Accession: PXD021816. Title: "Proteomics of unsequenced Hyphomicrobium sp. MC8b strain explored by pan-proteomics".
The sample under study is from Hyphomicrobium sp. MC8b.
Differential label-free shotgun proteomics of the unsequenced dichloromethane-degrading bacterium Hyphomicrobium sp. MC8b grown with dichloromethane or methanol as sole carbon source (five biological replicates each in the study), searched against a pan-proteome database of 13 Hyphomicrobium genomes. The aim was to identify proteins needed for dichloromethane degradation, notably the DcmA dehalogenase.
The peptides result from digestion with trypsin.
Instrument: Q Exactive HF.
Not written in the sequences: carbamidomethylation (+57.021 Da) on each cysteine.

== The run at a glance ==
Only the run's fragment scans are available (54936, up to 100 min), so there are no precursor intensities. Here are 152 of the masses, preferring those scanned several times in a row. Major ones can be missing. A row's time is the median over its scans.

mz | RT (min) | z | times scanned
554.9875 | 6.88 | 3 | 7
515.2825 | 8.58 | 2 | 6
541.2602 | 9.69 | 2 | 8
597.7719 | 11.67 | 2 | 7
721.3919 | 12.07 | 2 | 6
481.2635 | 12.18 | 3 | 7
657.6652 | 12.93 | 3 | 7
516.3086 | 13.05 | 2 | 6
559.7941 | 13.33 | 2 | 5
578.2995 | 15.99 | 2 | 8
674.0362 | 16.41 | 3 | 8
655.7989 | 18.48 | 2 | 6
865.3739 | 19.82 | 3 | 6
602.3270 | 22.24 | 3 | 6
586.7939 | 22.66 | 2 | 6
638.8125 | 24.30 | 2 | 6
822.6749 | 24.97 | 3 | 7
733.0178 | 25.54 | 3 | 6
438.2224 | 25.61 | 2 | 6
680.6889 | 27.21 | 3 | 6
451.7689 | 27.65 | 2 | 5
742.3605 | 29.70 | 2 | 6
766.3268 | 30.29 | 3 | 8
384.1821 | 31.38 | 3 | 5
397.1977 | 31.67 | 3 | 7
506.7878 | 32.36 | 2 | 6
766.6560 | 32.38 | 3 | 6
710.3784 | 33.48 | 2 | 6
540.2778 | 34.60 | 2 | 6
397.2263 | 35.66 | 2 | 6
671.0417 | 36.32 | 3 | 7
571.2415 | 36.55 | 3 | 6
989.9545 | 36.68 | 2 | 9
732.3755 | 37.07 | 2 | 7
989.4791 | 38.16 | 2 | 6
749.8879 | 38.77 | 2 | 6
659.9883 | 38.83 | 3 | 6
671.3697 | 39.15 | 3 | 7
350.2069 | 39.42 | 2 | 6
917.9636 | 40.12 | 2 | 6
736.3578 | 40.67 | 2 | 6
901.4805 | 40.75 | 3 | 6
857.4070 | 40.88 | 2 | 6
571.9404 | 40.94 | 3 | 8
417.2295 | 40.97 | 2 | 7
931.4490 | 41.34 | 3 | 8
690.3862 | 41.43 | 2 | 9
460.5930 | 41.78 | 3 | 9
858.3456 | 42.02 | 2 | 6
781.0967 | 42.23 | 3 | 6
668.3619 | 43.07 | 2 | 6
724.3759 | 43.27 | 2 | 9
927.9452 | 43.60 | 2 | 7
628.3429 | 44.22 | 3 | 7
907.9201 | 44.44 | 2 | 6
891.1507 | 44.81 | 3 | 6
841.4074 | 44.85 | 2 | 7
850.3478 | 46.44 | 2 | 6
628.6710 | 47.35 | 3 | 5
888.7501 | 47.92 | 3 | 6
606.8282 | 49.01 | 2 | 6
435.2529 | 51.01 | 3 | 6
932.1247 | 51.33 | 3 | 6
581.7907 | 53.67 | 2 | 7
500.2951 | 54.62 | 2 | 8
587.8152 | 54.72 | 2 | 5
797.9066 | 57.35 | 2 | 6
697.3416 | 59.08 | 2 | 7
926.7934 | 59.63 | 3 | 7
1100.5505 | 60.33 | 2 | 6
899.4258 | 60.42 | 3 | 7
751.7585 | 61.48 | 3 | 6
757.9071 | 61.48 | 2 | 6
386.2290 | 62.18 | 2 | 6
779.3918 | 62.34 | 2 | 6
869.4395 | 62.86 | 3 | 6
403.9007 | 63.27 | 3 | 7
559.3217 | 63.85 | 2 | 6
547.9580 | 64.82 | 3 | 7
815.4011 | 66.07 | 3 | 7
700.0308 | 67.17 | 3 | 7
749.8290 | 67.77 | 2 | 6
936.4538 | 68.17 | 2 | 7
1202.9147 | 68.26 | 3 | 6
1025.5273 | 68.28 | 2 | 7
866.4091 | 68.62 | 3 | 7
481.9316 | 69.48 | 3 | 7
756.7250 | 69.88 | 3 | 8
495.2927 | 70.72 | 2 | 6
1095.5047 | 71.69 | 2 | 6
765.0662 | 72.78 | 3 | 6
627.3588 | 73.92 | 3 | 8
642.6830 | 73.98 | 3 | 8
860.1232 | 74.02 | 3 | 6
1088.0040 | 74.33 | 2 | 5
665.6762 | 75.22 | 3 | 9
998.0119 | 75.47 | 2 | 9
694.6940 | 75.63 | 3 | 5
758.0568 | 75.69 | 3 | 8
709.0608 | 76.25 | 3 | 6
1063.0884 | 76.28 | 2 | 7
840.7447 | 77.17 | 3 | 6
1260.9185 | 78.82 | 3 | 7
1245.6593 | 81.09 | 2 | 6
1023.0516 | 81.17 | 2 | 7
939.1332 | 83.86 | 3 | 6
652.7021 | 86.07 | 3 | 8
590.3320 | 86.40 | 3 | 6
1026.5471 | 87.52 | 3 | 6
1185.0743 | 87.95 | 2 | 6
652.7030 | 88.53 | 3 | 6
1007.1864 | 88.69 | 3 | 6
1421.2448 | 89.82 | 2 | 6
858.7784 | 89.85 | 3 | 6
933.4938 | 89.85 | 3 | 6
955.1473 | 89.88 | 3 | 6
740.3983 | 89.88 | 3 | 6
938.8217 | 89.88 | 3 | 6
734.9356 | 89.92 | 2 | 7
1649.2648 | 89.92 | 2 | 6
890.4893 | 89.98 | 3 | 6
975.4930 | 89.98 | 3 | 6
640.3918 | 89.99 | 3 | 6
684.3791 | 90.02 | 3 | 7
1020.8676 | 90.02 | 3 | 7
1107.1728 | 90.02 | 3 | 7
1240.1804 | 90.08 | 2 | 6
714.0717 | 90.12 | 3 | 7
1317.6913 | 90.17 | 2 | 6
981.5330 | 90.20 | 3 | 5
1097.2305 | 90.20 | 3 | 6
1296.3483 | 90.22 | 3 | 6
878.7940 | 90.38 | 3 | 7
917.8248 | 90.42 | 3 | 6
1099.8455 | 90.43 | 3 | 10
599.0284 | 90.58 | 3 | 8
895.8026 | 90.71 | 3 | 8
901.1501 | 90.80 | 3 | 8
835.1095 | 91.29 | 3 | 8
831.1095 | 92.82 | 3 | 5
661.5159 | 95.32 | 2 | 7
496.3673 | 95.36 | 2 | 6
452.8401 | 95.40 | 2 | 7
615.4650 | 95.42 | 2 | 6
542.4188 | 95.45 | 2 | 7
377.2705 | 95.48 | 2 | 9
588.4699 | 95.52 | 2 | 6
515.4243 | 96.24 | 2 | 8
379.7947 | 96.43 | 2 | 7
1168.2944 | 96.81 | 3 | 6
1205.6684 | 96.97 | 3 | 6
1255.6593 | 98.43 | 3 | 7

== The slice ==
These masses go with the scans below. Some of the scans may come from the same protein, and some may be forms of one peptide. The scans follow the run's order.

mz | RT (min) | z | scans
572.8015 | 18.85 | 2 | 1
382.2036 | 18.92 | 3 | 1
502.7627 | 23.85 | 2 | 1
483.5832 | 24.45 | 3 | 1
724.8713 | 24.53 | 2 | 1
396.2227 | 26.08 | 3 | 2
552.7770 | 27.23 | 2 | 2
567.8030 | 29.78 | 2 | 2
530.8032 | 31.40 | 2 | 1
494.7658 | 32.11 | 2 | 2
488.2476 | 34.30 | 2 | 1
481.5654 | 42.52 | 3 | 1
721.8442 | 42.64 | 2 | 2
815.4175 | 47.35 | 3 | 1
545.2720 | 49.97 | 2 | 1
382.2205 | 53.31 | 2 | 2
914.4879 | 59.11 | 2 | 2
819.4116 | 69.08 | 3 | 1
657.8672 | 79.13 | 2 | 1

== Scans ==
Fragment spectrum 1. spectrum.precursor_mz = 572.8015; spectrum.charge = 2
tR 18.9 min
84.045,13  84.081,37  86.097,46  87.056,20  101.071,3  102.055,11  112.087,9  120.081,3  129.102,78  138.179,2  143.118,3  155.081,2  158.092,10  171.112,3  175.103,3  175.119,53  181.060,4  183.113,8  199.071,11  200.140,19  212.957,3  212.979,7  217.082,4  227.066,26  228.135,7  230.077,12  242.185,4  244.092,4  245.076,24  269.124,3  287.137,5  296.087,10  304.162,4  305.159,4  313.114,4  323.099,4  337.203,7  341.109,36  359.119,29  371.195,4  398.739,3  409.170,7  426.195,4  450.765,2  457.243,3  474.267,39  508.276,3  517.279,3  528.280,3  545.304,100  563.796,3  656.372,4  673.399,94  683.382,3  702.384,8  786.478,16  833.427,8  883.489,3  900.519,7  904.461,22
Annotation: 175.119 = y1 | 304.162 = y2 | 474.267 = y4 | 545.304 = y5 | 673.399 = y6 | 337.203 = y6++ | 786.478 = y7 | 900.519 = y8 | 450.765 = y8++ | 508.276 = y9++ | 245.076 = b2 | 359.119 = b3 | 158.092 = y1-NH3 | 287.137 = y2-NH3 | 457.243 = y4-NH3 | 528.280 = y5-NH3 | 656.372 = y6-NH3 | 883.489 = y8-NH3 | 227.066 = b2-H2O | 341.109 = b3-H2O | 102.055 = a1 | 217.082 = a2 | 563.796 = p-H2O++ | 143.118 = int. GL-CO | 171.112 = int. GL | 200.140 = int. KA | 228.135 = int. NI | 230.077 = int. DN | 242.185 = int. IK | 84.045 = Imm-E-H2O | 84.081 = Imm-K-NH3 | 86.097 = Imm-L/I | 87.056 = Imm-N | 112.087 = Imm-R-NH3
Top hit: EDNIKAGLER
How sure: almost certain, 99%
Not ruled out: none
Protein: a variant or close relative of Fumarate hydratase class II (fumC, A0A1I7NPU0, Hyphomicrobium facile)

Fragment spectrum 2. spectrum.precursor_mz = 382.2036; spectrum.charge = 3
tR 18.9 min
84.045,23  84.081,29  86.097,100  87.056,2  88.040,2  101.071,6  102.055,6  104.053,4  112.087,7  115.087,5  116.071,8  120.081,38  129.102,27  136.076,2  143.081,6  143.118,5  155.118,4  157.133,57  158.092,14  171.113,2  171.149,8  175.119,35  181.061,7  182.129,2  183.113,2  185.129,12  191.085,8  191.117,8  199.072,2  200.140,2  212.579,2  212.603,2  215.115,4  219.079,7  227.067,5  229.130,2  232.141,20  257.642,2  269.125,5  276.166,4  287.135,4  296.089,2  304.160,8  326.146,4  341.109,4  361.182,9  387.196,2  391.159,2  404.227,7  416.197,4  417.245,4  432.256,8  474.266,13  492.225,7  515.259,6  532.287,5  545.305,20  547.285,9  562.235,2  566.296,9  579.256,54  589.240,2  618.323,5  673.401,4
Same neutral mass as scan 1, in a different charge state and at about the same time. Shared peaks include scan 1's y1, y2, y4, y5 and y6.
Annotation: 175.119 = y1 | 304.160 = y2 | 417.245 = y3 | 474.266 = y4 | 545.305 = y5 | 673.401 = y6 | 158.092 = y1-NH3 | 287.135 = y2-NH3 | 227.067 = b2-H2O | 341.109 = b3-H2O | 102.055 = a1 | 84.045 = Imm-E-H2O | 84.081 = Imm-K-NH3 | 86.097 = Imm-L/I | 87.056 = Imm-N | 88.040 = Imm-D | 112.087 = Imm-R-NH3
Top hit: EDNIKAGLER
How sure: almost certain, 99%
Not ruled out: none
Protein: a variant or close relative of Fumarate hydratase class II (fumC, A0A1I7NPU0, Hyphomicrobium facile)

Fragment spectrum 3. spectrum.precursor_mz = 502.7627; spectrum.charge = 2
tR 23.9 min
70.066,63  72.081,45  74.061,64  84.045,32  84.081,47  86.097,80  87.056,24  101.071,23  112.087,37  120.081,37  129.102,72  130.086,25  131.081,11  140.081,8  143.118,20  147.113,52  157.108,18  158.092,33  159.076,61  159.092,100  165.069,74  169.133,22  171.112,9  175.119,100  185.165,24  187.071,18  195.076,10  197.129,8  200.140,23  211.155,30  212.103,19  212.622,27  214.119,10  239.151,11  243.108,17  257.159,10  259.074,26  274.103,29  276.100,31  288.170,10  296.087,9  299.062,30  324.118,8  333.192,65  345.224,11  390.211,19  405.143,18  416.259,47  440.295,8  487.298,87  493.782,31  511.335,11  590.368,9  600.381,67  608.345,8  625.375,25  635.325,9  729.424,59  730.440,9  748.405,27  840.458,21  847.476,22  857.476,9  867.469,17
Annotation: 175.119 = y1 | 345.224 = y3 | 416.259 = y4 | 487.298 = y5 | 600.381 = y6 | 729.424 = y7 | 857.476 = y8 | 276.100 = b2 | 405.143 = b3 | 157.108 = y1-H2O | 158.092 = y1-NH3 | 257.159 = y2-NH3 | 840.458 = y8-NH3 | 212.103 = b2-CH4SO | 259.074 = b2-NH3 | 214.119 = int. AAA | 72.081 = Imm-V | 84.045 = Imm-E-H2O | 86.097 = Imm-L/I | 101.071 = Imm-Q | 112.087 = Imm-R-NH3
Top hit: M[Oxidation]QEIAAAVR
How sure: almost certain, 99%
Not ruled out: none
Protein: K(+)-insensitive pyrophosphate-energized proton pump (hppA, A0A1I7NEA1, Hyphomicrobium facile)
Likely interfering peptide: RVIAANFGR (2+, m/z 502.29): 440.295 = b4 | 511.335 = b5 | 625.375 = b6 | 635.325 = y6 | 748.405 = y7 | 847.476 = y8

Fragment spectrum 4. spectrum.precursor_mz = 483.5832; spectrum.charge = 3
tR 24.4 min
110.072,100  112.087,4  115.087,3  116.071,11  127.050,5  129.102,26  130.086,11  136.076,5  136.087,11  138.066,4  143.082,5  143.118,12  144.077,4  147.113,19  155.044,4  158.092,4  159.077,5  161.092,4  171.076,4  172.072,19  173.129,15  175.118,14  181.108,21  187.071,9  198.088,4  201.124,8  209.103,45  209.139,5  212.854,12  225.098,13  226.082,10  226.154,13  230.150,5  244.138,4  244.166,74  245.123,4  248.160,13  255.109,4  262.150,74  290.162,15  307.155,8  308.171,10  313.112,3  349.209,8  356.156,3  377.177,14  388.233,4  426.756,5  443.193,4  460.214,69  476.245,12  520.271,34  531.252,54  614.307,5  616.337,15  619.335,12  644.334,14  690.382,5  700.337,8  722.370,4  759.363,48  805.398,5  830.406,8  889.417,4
Annotation: 147.113 = y1 | 248.160 = y2 | 349.209 = y3 | 520.271 = y5 | 619.335 = y6 | 690.382 = y7 | 805.398 = y8 | 244.138 = b2 | 460.214 = b4 | 531.252 = b5 | 644.334 = b6 | 759.363 = b7 | 830.406 = b8 | 129.102 = y1-H2O | 130.086 = y1-NH3 | 230.150 = y2-H2O | 116.071 = y2-NH3++ | 443.193 = b4-NH3 | 616.337 = a6 | 112.087 = Imm-R-NH3
Top hit: RSTDALDAVGNTTK
How sure: almost certain, 99%
Not ruled out: none
Protein: K(+)-insensitive pyrophosphate-energized proton pump (hppA, A0A1I7NEA1, Hyphomicrobium facile)

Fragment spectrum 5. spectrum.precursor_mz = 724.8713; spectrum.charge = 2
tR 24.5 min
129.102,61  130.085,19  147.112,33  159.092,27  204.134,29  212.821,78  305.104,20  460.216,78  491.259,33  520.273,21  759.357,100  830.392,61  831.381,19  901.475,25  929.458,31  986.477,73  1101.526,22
The same neutral mass as scan 4, at another charge and at about the same time. The peaks in common include scan 4's b4, b7, b8, y1 and y5.
Annotation: 147.112 = y1 | 520.273 = y5 | 460.216 = b4 | 759.357 = b7 | 830.392 = b8 | 929.458 = b9 | 986.477 = b10 | 129.102 = y1-H2O | 130.085 = y1-NH3 | 901.475 = y9-NH3
Top hit: RSTDALDAVGNTTK
How sure: highly likely, 90%
Not ruled out: none
Protein: K(+)-insensitive pyrophosphate-energized proton pump (hppA, A0A1I7NEA1, Hyphomicrobium facile)

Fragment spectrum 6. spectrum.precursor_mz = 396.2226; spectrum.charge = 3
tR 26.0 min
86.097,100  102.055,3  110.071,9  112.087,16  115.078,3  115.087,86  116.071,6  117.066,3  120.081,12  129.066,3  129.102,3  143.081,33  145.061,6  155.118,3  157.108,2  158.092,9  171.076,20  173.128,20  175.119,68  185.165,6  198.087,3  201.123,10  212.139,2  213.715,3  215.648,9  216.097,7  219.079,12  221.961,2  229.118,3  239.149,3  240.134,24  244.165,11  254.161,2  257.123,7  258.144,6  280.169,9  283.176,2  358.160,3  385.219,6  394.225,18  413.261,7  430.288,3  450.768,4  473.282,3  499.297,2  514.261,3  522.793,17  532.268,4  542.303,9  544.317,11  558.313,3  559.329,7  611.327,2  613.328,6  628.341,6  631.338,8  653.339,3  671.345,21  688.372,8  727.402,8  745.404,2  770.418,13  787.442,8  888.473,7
Annotation: 175.119 = y1 | 430.288 = y3 | 215.648 = y3++ | 559.329 = y4 | 280.169 = y4++ | 688.372 = y5 | 787.442 = y6 | 394.225 = y6++ | 450.768 = y7++ | 522.793 = y9++ | 558.313 = y10++ | 143.081 = b2 | 157.108 = y1-H2O | 158.092 = y1-NH3 | 413.261 = y3-NH3 | 542.303 = y4-NH3 | 671.345 = y5-NH3 | 770.418 = y6-NH3 | 385.219 = y6-H2O++ | 115.087 = a2 | 117.066 = int. GS-CO | 129.066 = int. AG | 145.061 = int. GS | 173.128 = int. SI-CO | 198.087 = int. AGS-H2O | 201.123 = int. SI | 216.097 = int. AGS | 229.118 = int. VE | 240.134 = int. GSI-H2O | 258.144 = int. GSI | 358.160 = int. VEE | 514.261 = int. EEVR | 86.097 = Imm-L/I | 102.055 = Imm-E | 112.087 = Imm-R-NH3
Top hit: AAGSIVEEVRR
How sure: almost certain, 99%
Not ruled out: none
Protein: K(+)-insensitive pyrophosphate-energized proton pump (hppA, A0A1I7NEA1, Hyphomicrobium facile)

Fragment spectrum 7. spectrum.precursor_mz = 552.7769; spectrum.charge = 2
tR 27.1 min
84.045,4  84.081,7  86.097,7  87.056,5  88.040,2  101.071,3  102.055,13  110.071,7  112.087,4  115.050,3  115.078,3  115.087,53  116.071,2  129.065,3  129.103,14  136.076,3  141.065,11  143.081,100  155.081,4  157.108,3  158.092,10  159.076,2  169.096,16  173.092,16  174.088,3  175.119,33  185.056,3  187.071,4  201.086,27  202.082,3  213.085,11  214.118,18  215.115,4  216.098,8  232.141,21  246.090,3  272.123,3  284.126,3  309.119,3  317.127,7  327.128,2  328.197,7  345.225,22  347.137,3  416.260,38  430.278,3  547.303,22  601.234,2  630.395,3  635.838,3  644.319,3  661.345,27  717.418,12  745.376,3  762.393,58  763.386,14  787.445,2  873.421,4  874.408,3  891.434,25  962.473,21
Annotation: 175.119 = y1 | 232.141 = y2 | 345.225 = y3 | 416.260 = y4 | 547.303 = y5 | 661.345 = y6 | 762.393 = y7 | 891.434 = y8 | 962.473 = y9 | 143.081 = b2 | 214.118 = b3 | 873.421 = b9 | 157.108 = y1-H2O | 158.092 = y1-NH3 | 215.115 = y2-NH3 | 328.197 = y3-NH3 | 644.319 = y6-NH3 | 874.408 = y8-NH3 | 115.087 = a2 | 173.092 = int. AE-CO | 201.086 = int. AE | 216.098 = int. TN | 246.090 = int. NM | 272.123 = int. AAE | 317.127 = int. NMA | 347.137 = int. TNM | 84.045 = Imm-E-H2O | 86.097 = Imm-L/I | 87.056 = Imm-N | 102.055 = Imm-E | 112.087 = Imm-R-NH3
Top hit: AAAETNMALGR
How sure: almost certain, 99%
Not ruled out: none
Protein: Fumarate hydratase class II (fumC, A0A1I7NPU0, Hyphomicrobium facile)

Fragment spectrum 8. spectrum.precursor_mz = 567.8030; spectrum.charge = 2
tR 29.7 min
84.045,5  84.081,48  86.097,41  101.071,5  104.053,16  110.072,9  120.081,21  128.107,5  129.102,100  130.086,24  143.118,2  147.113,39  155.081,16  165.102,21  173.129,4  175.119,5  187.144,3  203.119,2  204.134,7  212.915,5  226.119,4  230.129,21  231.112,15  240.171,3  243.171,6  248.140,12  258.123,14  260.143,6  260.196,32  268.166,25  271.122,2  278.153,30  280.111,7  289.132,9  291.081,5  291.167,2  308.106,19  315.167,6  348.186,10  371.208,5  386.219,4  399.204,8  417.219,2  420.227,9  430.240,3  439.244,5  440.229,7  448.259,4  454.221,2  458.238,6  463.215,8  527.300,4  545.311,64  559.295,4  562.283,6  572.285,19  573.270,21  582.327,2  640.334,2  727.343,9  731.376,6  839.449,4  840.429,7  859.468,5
Annotation: 147.113 = y1 | 278.153 = y2 | 448.259 = y4 | 545.311 = y5 | 731.376 = y7 | 859.468 = y8 | 430.240 = y8++ | 129.102 = y1-H2O | 130.086 = y1-NH3 | 260.143 = y2-H2O | 258.123 = b2-H2O | 386.219 = b3-H2O | 458.238 = b4-NH3 | 572.285 = b5-H2O | 573.270 = b5-NH3 | 727.343 = b7-NH3 | 840.429 = b8-NH3 | 420.227 = b8-H2O++ | 101.071 = a1 | 248.140 = a2 | 155.081 = int. PG | 268.166 = int. PGI | 315.167 = int. KAN[Deamidated] | 399.204 = int. PGIM | 84.045 = Imm-Q-NH3 | 84.081 = Imm-K-NH3 | 86.097 = Imm-L/I | 104.053 = Imm-M | 120.081 = Imm-F
Top hit: QFKAN[Deamidated]PGIMK
How sure: almost certain, 98%
Not ruled out: none
Protein: K(+)-insensitive pyrophosphate-energized proton pump (hppA, A0A1I7NEA1, Hyphomicrobium facile)

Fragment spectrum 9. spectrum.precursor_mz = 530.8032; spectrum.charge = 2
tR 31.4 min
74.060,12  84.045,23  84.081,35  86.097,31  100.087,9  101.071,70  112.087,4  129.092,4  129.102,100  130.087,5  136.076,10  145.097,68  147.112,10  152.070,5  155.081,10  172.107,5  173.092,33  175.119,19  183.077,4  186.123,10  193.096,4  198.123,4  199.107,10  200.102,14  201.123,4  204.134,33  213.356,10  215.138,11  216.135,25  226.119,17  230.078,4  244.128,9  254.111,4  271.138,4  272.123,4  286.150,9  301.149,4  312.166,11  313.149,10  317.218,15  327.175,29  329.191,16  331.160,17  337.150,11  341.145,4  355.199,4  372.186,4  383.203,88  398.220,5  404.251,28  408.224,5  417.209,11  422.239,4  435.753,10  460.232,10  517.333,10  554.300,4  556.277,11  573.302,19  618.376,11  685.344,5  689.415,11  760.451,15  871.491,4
Annotation: 147.112 = y1 | 517.333 = y5 | 618.376 = y6 | 689.415 = y7 | 760.451 = y8 | 173.092 = b2 | 301.149 = b3 | 372.186 = b4 | 129.102 = y1-H2O | 130.087 = y1-NH3 | 201.123 = y2-NH3 | 871.491 = y9-NH3 | 435.753 = y9-H2O++ | 155.081 = b2-H2O | 74.060 = a1 | 145.097 = a2 | 226.119 = int. AAT-H2O | 244.128 = int. AAT | 271.138 = int. AQA | 84.045 = Imm-Q-NH3 | 84.081 = Imm-K-NH3 | 86.097 = Imm-L/I | 101.071 = Imm-Q
Top hit: TAQAATVSLAK
How sure: highly likely, 95%
Not ruled out: none
Protein: K(+)-insensitive pyrophosphate-energized proton pump (hppA, A0A1I7NEA1, Hyphomicrobium facile)

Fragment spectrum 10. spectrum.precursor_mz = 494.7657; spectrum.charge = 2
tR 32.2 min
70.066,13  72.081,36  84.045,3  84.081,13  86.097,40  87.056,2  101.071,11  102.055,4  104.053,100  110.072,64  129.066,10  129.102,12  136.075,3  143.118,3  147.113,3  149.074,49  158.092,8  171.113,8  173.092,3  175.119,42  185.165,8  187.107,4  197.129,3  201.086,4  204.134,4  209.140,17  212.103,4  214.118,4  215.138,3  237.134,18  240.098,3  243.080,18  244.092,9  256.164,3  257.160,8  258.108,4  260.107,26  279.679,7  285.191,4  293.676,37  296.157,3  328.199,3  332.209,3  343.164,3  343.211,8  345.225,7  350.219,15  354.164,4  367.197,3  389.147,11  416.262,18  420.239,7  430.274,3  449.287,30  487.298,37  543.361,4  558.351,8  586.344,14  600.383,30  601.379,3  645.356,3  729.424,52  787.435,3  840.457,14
Compared with scan 3, this peptide measures about 15.99 Da lighter. Recurring here: that scan's y1, y3, y4, y5, y6 and y7. Moved by the same mass: that scan's b2 to 260.107, b3 to 389.147.
Annotation: 175.119 = y1 | 345.225 = y3 | 416.262 = y4 | 487.298 = y5 | 600.383 = y6 | 729.424 = y7 | 260.107 = b2 | 389.147 = b3 | 158.092 = y1-NH3 | 257.160 = y2-NH3 | 328.199 = y3-NH3 | 840.457 = y8-NH3 | 420.239 = y8-H2O++ | 243.080 = b2-NH3 | 143.118 = int. AV-CO | 171.113 = int. AV | 214.118 = int. AAA | 240.098 = int. QE-H2O | 256.164 = int. IAA | 258.108 = int. QE | 72.081 = Imm-V | 84.045 = Imm-E-H2O | 86.097 = Imm-L/I | 101.071 = Imm-Q | 102.055 = Imm-E | 104.053 = Imm-M
Top hit: MQEIAAAVR
How sure: almost certain, 99%
Not ruled out: none
Protein: K(+)-insensitive pyrophosphate-energized proton pump (hppA, A0A1I7NEA1, Hyphomicrobium facile)

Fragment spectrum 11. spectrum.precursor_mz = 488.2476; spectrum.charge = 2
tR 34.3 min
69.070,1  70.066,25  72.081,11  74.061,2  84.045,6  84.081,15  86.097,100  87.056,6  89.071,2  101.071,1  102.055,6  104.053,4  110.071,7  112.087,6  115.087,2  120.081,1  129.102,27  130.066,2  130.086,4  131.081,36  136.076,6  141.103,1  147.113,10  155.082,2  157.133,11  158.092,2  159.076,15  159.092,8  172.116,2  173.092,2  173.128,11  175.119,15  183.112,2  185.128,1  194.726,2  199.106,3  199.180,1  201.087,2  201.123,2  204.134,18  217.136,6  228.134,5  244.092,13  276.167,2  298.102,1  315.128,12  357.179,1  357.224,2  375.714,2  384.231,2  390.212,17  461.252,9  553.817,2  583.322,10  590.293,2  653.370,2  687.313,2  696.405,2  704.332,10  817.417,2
Annotation: 147.113 = y1 | 204.134 = y2 | 390.212 = y3 | 461.252 = y4 | 590.293 = y5 | 704.332 = y6 | 817.417 = y7 | 159.076 = b2 | 129.102 = y1-H2O | 130.086 = y1-NH3 | 687.313 = y6-NH3 | 131.081 = a2 | 157.133 = int. AI-CO | 173.092 = int. EA-CO | 185.128 = int. AI | 201.087 = int. EA | 228.134 = int. IN | 244.092 = int. NE | 315.128 = int. NEA | 357.179 = int. INE | 84.045 = Imm-E-H2O | 84.081 = Imm-K-NH3 | 86.097 = Imm-L/I | 87.056 = Imm-N | 102.055 = Imm-E | 159.092 = Imm-W
Top hit: SAINEAWGK
How sure: almost certain, 99%
Not ruled out: none
Protein: Ribonuclease J (SAMN04488557_2052, A0A1I7NG11, Hyphomicrobium facile)

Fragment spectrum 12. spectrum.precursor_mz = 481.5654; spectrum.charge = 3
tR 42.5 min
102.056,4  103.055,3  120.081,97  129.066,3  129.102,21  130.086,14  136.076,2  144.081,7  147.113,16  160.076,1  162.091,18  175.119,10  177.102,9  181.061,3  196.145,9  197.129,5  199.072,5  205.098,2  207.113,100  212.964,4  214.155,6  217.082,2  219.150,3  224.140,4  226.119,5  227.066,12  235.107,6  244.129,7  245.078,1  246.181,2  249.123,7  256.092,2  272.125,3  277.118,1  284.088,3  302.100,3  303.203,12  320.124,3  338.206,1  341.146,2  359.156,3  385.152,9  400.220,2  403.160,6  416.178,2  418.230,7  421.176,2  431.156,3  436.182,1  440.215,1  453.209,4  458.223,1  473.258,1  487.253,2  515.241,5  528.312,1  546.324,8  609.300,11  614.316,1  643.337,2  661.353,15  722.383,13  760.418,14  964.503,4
Annotation: 147.113 = y1 | 246.181 = y2 | 303.203 = y3 | 418.230 = y4 | 546.324 = y5 | 661.353 = y6 | 760.418 = y7 | 964.503 = y9 | 235.107 = b2 | 129.102 = y1-H2O | 130.086 = y1-NH3 | 400.220 = y4-H2O | 528.312 = y5-H2O | 643.337 = y6-H2O | 207.113 = a2 | 177.102 = int. GF-CO | 205.098 = int. GF | 217.082 = int. ED-CO | 227.066 = int. ED-H2O | 244.129 = int. DK | 245.078 = int. ED | 249.123 = int. FE-CO | 272.125 = int. DGV | 277.118 = int. FE | 284.088 = int. EDG-H2O | 302.100 = int. EDG | 320.124 = int. DGF | 359.156 = int. DKD | 416.178 = int. DKDG | 458.223 = int. VDKD | 102.056 = Imm-E | 120.081 = Imm-F
Top hit: SFEDGFVDKDGVK
How sure: almost certain, 99%
Not ruled out: none
Protein: K(+)-insensitive pyrophosphate-energized proton pump (hppA, A0A1I7NEA1, Hyphomicrobium facile)

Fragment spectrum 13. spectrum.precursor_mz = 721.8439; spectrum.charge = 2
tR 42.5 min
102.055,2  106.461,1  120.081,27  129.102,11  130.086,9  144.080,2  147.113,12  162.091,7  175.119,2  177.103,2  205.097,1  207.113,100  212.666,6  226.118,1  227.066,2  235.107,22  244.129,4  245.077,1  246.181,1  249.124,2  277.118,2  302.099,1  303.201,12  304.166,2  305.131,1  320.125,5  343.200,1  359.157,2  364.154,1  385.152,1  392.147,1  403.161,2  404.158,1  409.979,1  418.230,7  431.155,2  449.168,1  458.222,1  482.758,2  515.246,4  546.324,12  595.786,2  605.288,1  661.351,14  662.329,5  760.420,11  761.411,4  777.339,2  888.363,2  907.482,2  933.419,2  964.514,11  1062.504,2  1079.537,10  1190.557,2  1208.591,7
Same neutral mass as scan 12, at another charge and at about the same time. Recurring here: that scan's y1, y2, y3, y4, y5, y6, y7 and y9.
Annotation: 147.113 = y1 | 246.181 = y2 | 303.201 = y3 | 418.230 = y4 | 546.324 = y5 | 661.351 = y6 | 760.420 = y7 | 907.482 = y8 | 964.514 = y9 | 482.758 = y9++ | 1079.537 = y10 | 235.107 = b2 | 364.154 = b3 | 129.102 = y1-H2O | 130.086 = y1-NH3 | 1062.504 = y10-NH3 | 1190.557 = y11-H2O | 595.786 = y11-H2O++ | 207.113 = a2 | 177.103 = int. GF-CO | 205.097 = int. GF | 227.066 = int. ED-H2O | 244.129 = int. DK | 245.077 = int. ED | 249.124 = int. FE-CO | 277.118 = int. FE | 302.099 = int. EDG | 304.166 = int. GFV | 320.125 = int. DGF | 343.200 = int. VDK | 359.157 = int. DKD | 392.147 = int. FED | 449.168 = int. FEDG | 458.222 = int. VDKD | 102.055 = Imm-E | 120.081 = Imm-F
Top hit: SFEDGFVDKDGVK
How sure: almost certain, 99%
Not ruled out: none
Protein: K(+)-insensitive pyrophosphate-energized proton pump (hppA, A0A1I7NEA1, Hyphomicrobium facile)

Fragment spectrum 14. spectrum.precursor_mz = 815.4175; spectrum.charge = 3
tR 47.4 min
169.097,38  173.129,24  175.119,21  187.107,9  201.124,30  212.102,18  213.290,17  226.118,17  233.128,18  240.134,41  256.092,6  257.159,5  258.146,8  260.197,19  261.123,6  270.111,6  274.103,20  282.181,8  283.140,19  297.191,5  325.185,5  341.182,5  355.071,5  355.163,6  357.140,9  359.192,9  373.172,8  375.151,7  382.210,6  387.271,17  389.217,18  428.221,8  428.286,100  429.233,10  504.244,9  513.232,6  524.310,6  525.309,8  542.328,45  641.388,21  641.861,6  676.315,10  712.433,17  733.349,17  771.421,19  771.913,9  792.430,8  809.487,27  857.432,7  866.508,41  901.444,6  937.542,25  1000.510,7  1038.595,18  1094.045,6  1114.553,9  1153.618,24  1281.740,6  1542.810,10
Annotation: 260.197 = y2 | 428.286 = y4 | 542.328 = y5 | 641.388 = y6 | 712.433 = y7 | 809.487 = y8 | 866.508 = y9 | 937.542 = y10 | 1038.595 = y11 | 1153.618 = y12 | 771.421 = y15++ | 857.432 = y17++ | 1094.045 = y22++ | 258.146 = b3 | 359.192 = b4 | 525.309 = y5-NH3 | 240.134 = b3-H2O | 341.182 = b4-H2O | 513.232 = b6-H2O | 169.097 = int. PA | 173.129 = int. VT-CO | 187.107 = int. SV | 201.124 = int. VT | 212.102 = int. NP | 226.118 = int. AGP | 233.128 = int. PY-CO | 256.092 = int. TGD-H2O | 261.123 = int. PY | 274.103 = int. TGD | 282.181 = int. PAI | 283.140 = int. NPA | 325.185 = int. GPAV | 373.172 = int. VTGD | 375.151 = int. TGDT | 382.210 = int. PAVN | 389.217 = int. PYK | 504.244 = int. DPYK
Top hit: ASVTGDTVGDPYKDTAGPAVNPAIK
How sure: almost certain, 99%
Not ruled out: none
Protein: K(+)-insensitive pyrophosphate-energized proton pump (hppA, A0A1I7NEA1, Hyphomicrobium facile)

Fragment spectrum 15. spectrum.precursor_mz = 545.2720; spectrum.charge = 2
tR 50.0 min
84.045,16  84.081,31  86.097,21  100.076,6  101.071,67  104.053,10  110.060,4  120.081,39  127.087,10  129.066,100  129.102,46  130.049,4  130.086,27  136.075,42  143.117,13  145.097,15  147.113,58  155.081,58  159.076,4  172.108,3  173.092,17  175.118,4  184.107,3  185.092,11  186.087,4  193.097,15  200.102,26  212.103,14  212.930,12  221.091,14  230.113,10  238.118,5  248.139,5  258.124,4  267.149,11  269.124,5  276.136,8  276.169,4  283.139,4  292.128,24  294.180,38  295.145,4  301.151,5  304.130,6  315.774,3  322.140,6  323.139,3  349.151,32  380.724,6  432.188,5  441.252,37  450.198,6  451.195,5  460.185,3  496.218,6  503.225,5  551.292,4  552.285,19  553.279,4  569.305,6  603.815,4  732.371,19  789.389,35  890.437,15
Annotation: 147.113 = y1 | 294.180 = y2 | 441.252 = y3 | 569.305 = y4 | 732.371 = y5 | 789.389 = y6 | 890.437 = y7 | 129.066 = b2 | 200.102 = b3 | 301.151 = b4 | 129.102 = y1-H2O | 130.086 = y1-NH3 | 276.169 = y2-H2O | 552.285 = y4-NH3 | 283.139 = b4-H2O | 503.225 = b6-H2O | 101.071 = a2 | 172.108 = a3 | 145.097 = int. AT-CO | 155.081 = int. AT-H2O | 159.076 = int. TG | 173.092 = int. AT | 193.097 = int. GY-CO | 212.103 = int. GAT-H2O | 221.091 = int. GY | 230.113 = int. GAT | 248.139 = int. QF-CO | 267.149 = int. FF-CO | 276.136 = int. QF | 292.128 = int. YQ | 295.145 = int. FF | 304.130 = int. TGY-H2O | 322.140 = int. TGY | 349.151 = int. GYQ | 450.198 = int. TGYQ | 496.218 = int. GYQF | 84.045 = Imm-Q-NH3 | 84.081 = Imm-K-NH3 | 120.081 = Imm-F | 136.075 = Imm-Y
Top hit: AGATGYQFFK
How sure: almost certain, 99%
Not ruled out: none
Protein: a variant or close relative of K(+)-insensitive pyrophosphate-energized proton pump (hppA, A0A1I7NEA1, Hyphomicrobium facile)

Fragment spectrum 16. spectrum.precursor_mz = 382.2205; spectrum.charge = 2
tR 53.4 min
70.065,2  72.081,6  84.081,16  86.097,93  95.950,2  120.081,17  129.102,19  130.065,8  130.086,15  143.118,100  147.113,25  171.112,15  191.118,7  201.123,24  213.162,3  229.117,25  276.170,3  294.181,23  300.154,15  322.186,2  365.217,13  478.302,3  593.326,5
Annotation: 147.113 = y1 | 294.181 = y2 | 365.217 = y3 | 478.302 = y4 | 593.326 = y5 | 171.112 = b2 | 129.102 = y1-H2O | 130.086 = y1-NH3 | 276.170 = y2-H2O | 143.118 = a2 | 201.123 = int. LD-CO | 229.117 = int. LD | 300.154 = int. DIA | 84.081 = Imm-K-NH3 | 86.097 = Imm-L/I | 120.081 = Imm-F
Top hit: GLDIAFK
How sure: almost certain, 99%
Not ruled out: none
Protein: K(+)-insensitive pyrophosphate-energized proton pump (hppA, A0A1I7NEA1, Hyphomicrobium facile)

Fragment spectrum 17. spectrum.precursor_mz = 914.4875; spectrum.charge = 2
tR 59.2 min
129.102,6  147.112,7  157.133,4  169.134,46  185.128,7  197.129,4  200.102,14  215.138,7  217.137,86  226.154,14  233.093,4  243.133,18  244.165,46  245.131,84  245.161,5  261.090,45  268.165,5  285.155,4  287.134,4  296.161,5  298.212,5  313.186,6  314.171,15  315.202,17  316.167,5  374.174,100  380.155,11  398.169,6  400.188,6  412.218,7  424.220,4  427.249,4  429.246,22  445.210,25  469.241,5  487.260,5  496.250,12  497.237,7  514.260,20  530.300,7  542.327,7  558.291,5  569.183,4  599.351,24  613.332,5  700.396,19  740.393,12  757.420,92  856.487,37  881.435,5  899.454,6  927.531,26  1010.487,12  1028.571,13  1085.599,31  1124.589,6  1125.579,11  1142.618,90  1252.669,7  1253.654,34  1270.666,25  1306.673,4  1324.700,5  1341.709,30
Annotation: 147.112 = y1 | 244.165 = y2 | 315.202 = y3 | 429.246 = y4 | 542.327 = y5 | 599.351 = y6 | 700.396 = y7 | 757.420 = y8 | 856.487 = y9 | 927.531 = y10 | 1028.571 = y11 | 1085.599 = y12 | 1142.618 = y13 | 1270.666 = y14 | 1341.709 = y15 | 245.131 = b2 | 374.174 = b3 | 487.260 = b4 | 558.291 = b5 | 129.102 = y1-H2O | 226.154 = y2-H2O | 412.218 = y4-NH3 | 740.393 = y8-NH3 | 1124.589 = y13-H2O | 1125.579 = y13-NH3 | 1252.669 = y14-H2O | 1253.654 = y14-NH3 | 1324.700 = y15-NH3 | 469.241 = b4-H2O | 217.137 = a2 | 530.300 = a5 | 157.133 = int. LA-CO | 185.128 = int. LA | 200.102 = int. AQ | 215.138 = int. EL-CO | 233.093 = int. ME-CO | 243.133 = int. EL | 261.090 = int. ME | 285.155 = int. GLN | 287.134 = int. GGTA | 296.161 = int. ELA-H2O | 313.186 = int. LAQ | 314.171 = int. ELA | 445.210 = int. MELA
Top hit: LMELAQGGTAVGTGLNAPK
How sure: almost certain, 99%
Not ruled out: none
Protein: Fumarate hydratase class II (fumC, A0A1I7NPU0, Hyphomicrobium facile)

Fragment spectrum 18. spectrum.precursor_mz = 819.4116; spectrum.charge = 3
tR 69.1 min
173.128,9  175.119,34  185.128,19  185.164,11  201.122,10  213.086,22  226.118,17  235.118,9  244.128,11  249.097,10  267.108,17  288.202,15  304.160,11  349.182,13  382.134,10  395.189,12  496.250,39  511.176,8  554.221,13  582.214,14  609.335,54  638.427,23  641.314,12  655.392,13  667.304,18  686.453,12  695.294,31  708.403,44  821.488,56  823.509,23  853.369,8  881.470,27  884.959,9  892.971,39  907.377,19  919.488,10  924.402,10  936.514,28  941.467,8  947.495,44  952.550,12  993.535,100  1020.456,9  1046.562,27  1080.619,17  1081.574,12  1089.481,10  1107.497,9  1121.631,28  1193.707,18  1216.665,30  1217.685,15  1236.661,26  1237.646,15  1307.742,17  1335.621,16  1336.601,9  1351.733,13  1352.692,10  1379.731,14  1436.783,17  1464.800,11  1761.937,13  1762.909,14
Annotation: 175.119 = y1 | 349.182 = y3 | 496.250 = y4 | 609.335 = y5 | 708.403 = y6 | 821.488 = y7 | 936.514 = y8 | 993.535 = y9 | 1121.631 = y10 | 1236.661 = y11 | 1436.783 = y13 | 1761.937 = y16 | 881.470 = y16++ | 185.128 = b2 | 695.294 = b6 | 907.377 = b8 | 1020.456 = b9 | 1107.497 = b10 | 919.488 = y8-NH3 | 1089.481 = b10-H2O | 667.304 = a6 | 173.128 = int. IS-CO | 201.122 = int. IS | 213.086 = int. PD | 235.118 = int. HP | 244.128 = int. DK | 249.097 = int. EH-H2O | 267.108 = int. EH | 382.134 = int. N[Deamidated]EH | 511.176 = int. EN[Deamidated]EH | 641.314 = int. PDISLD
Top hit: IAEN[Deamidated]EHPDISLDKGDIVIFSSR
How sure: highly likely, 95%
Not ruled out: none
Protein: Ribonuclease J (SAMN04488557_2052, A0A1I7NG11, Hyphomicrobium facile)

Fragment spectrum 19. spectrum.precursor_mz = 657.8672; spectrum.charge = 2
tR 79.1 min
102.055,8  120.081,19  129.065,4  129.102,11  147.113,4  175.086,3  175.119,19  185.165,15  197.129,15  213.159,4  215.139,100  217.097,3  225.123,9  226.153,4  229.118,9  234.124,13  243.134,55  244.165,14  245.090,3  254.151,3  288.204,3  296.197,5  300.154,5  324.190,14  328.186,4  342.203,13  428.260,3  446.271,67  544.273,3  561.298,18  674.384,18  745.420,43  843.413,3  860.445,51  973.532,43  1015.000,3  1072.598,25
Annotation: 175.119 = y1 | 288.204 = y2 | 446.271 = y4 | 561.298 = y5 | 674.384 = y6 | 745.420 = y7 | 860.445 = y8 | 973.532 = y9 | 1072.598 = y10 | 243.134 = b2 | 342.203 = b3 | 428.260 = y4-H2O | 544.273 = y5-NH3 | 843.413 = y8-NH3 | 225.123 = b2-H2O | 324.190 = b3-H2O | 102.055 = a1 | 215.139 = a2 | 185.165 = int. IV-CO | 213.159 = int. IV | 229.118 = int. LD | 300.154 = int. LDA | 328.186 = int. VLD
Top hit: EIVLDAIDGTLR
How sure: almost certain, 99%
Not ruled out: none
Protein: Ribonuclease J (SAMN04488557_2052, A0A1I7NG11, Hyphomicrobium facile)

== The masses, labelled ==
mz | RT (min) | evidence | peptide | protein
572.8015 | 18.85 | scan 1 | EDNIKAGLER | a variant or close relative of fumC
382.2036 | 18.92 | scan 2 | EDNIKAGLER | a variant or close relative of fumC
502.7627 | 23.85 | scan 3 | M[Oxidation]QEIAAAVR | hppA
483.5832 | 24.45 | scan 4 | RSTDALDAVGNTTK | hppA
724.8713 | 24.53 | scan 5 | RSTDALDAVGNTTK | hppA
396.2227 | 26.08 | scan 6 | AAGSIVEEVRR | hppA
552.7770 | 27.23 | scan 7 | AAAETNMALGR | fumC
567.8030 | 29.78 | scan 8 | QFKAN[Deamidated]PGIMK | hppA
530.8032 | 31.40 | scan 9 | TAQAATVSLAK | hppA
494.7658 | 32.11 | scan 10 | MQEIAAAVR | hppA
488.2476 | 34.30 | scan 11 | SAINEAWGK | Ribonuclease J (A0A1I7NG11)
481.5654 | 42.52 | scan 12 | SFEDGFVDKDGVK | hppA
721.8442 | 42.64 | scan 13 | SFEDGFVDKDGVK | hppA
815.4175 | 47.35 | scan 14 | ASVTGDTVGDPYKDTAGPAVNPAIK | hppA
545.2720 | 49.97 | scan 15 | AGATGYQFFK | a variant or close relative of hppA
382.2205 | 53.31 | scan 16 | GLDIAFK | hppA
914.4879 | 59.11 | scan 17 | LMELAQGGTAVGTGLNAPK | fumC
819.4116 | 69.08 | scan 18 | IAEN[Deamidated]EHPDISLDKGDIVIFSSR | Ribonuclease J (A0A1I7NG11)
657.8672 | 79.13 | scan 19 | EIVLDAIDGTLR | Ribonuclease J (A0A1I7NG11)

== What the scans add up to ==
- Scans 1, 2, 7 and 17: 3 peptides of Fumarate hydratase class II (fumC, A0A1I7NPU0, Hyphomicrobium facile) or of its close relatives.
- Scans 3, 4, 5, 6, 8, 9, 10, 12, 13, 14, 15 and 16: 9 peptides of K(+)-insensitive pyrophosphate-energized proton pump (hppA, A0A1I7NEA1, Hyphomicrobium facile) or of its close relatives.
- Scans 11, 18 and 19: 3 peptides of Ribonuclease J (SAMN04488557_2052, A0A1I7NG11, Hyphomicrobium facile). These scans cover residues 324-345, 513-524 and 547-555 of its 570 residues.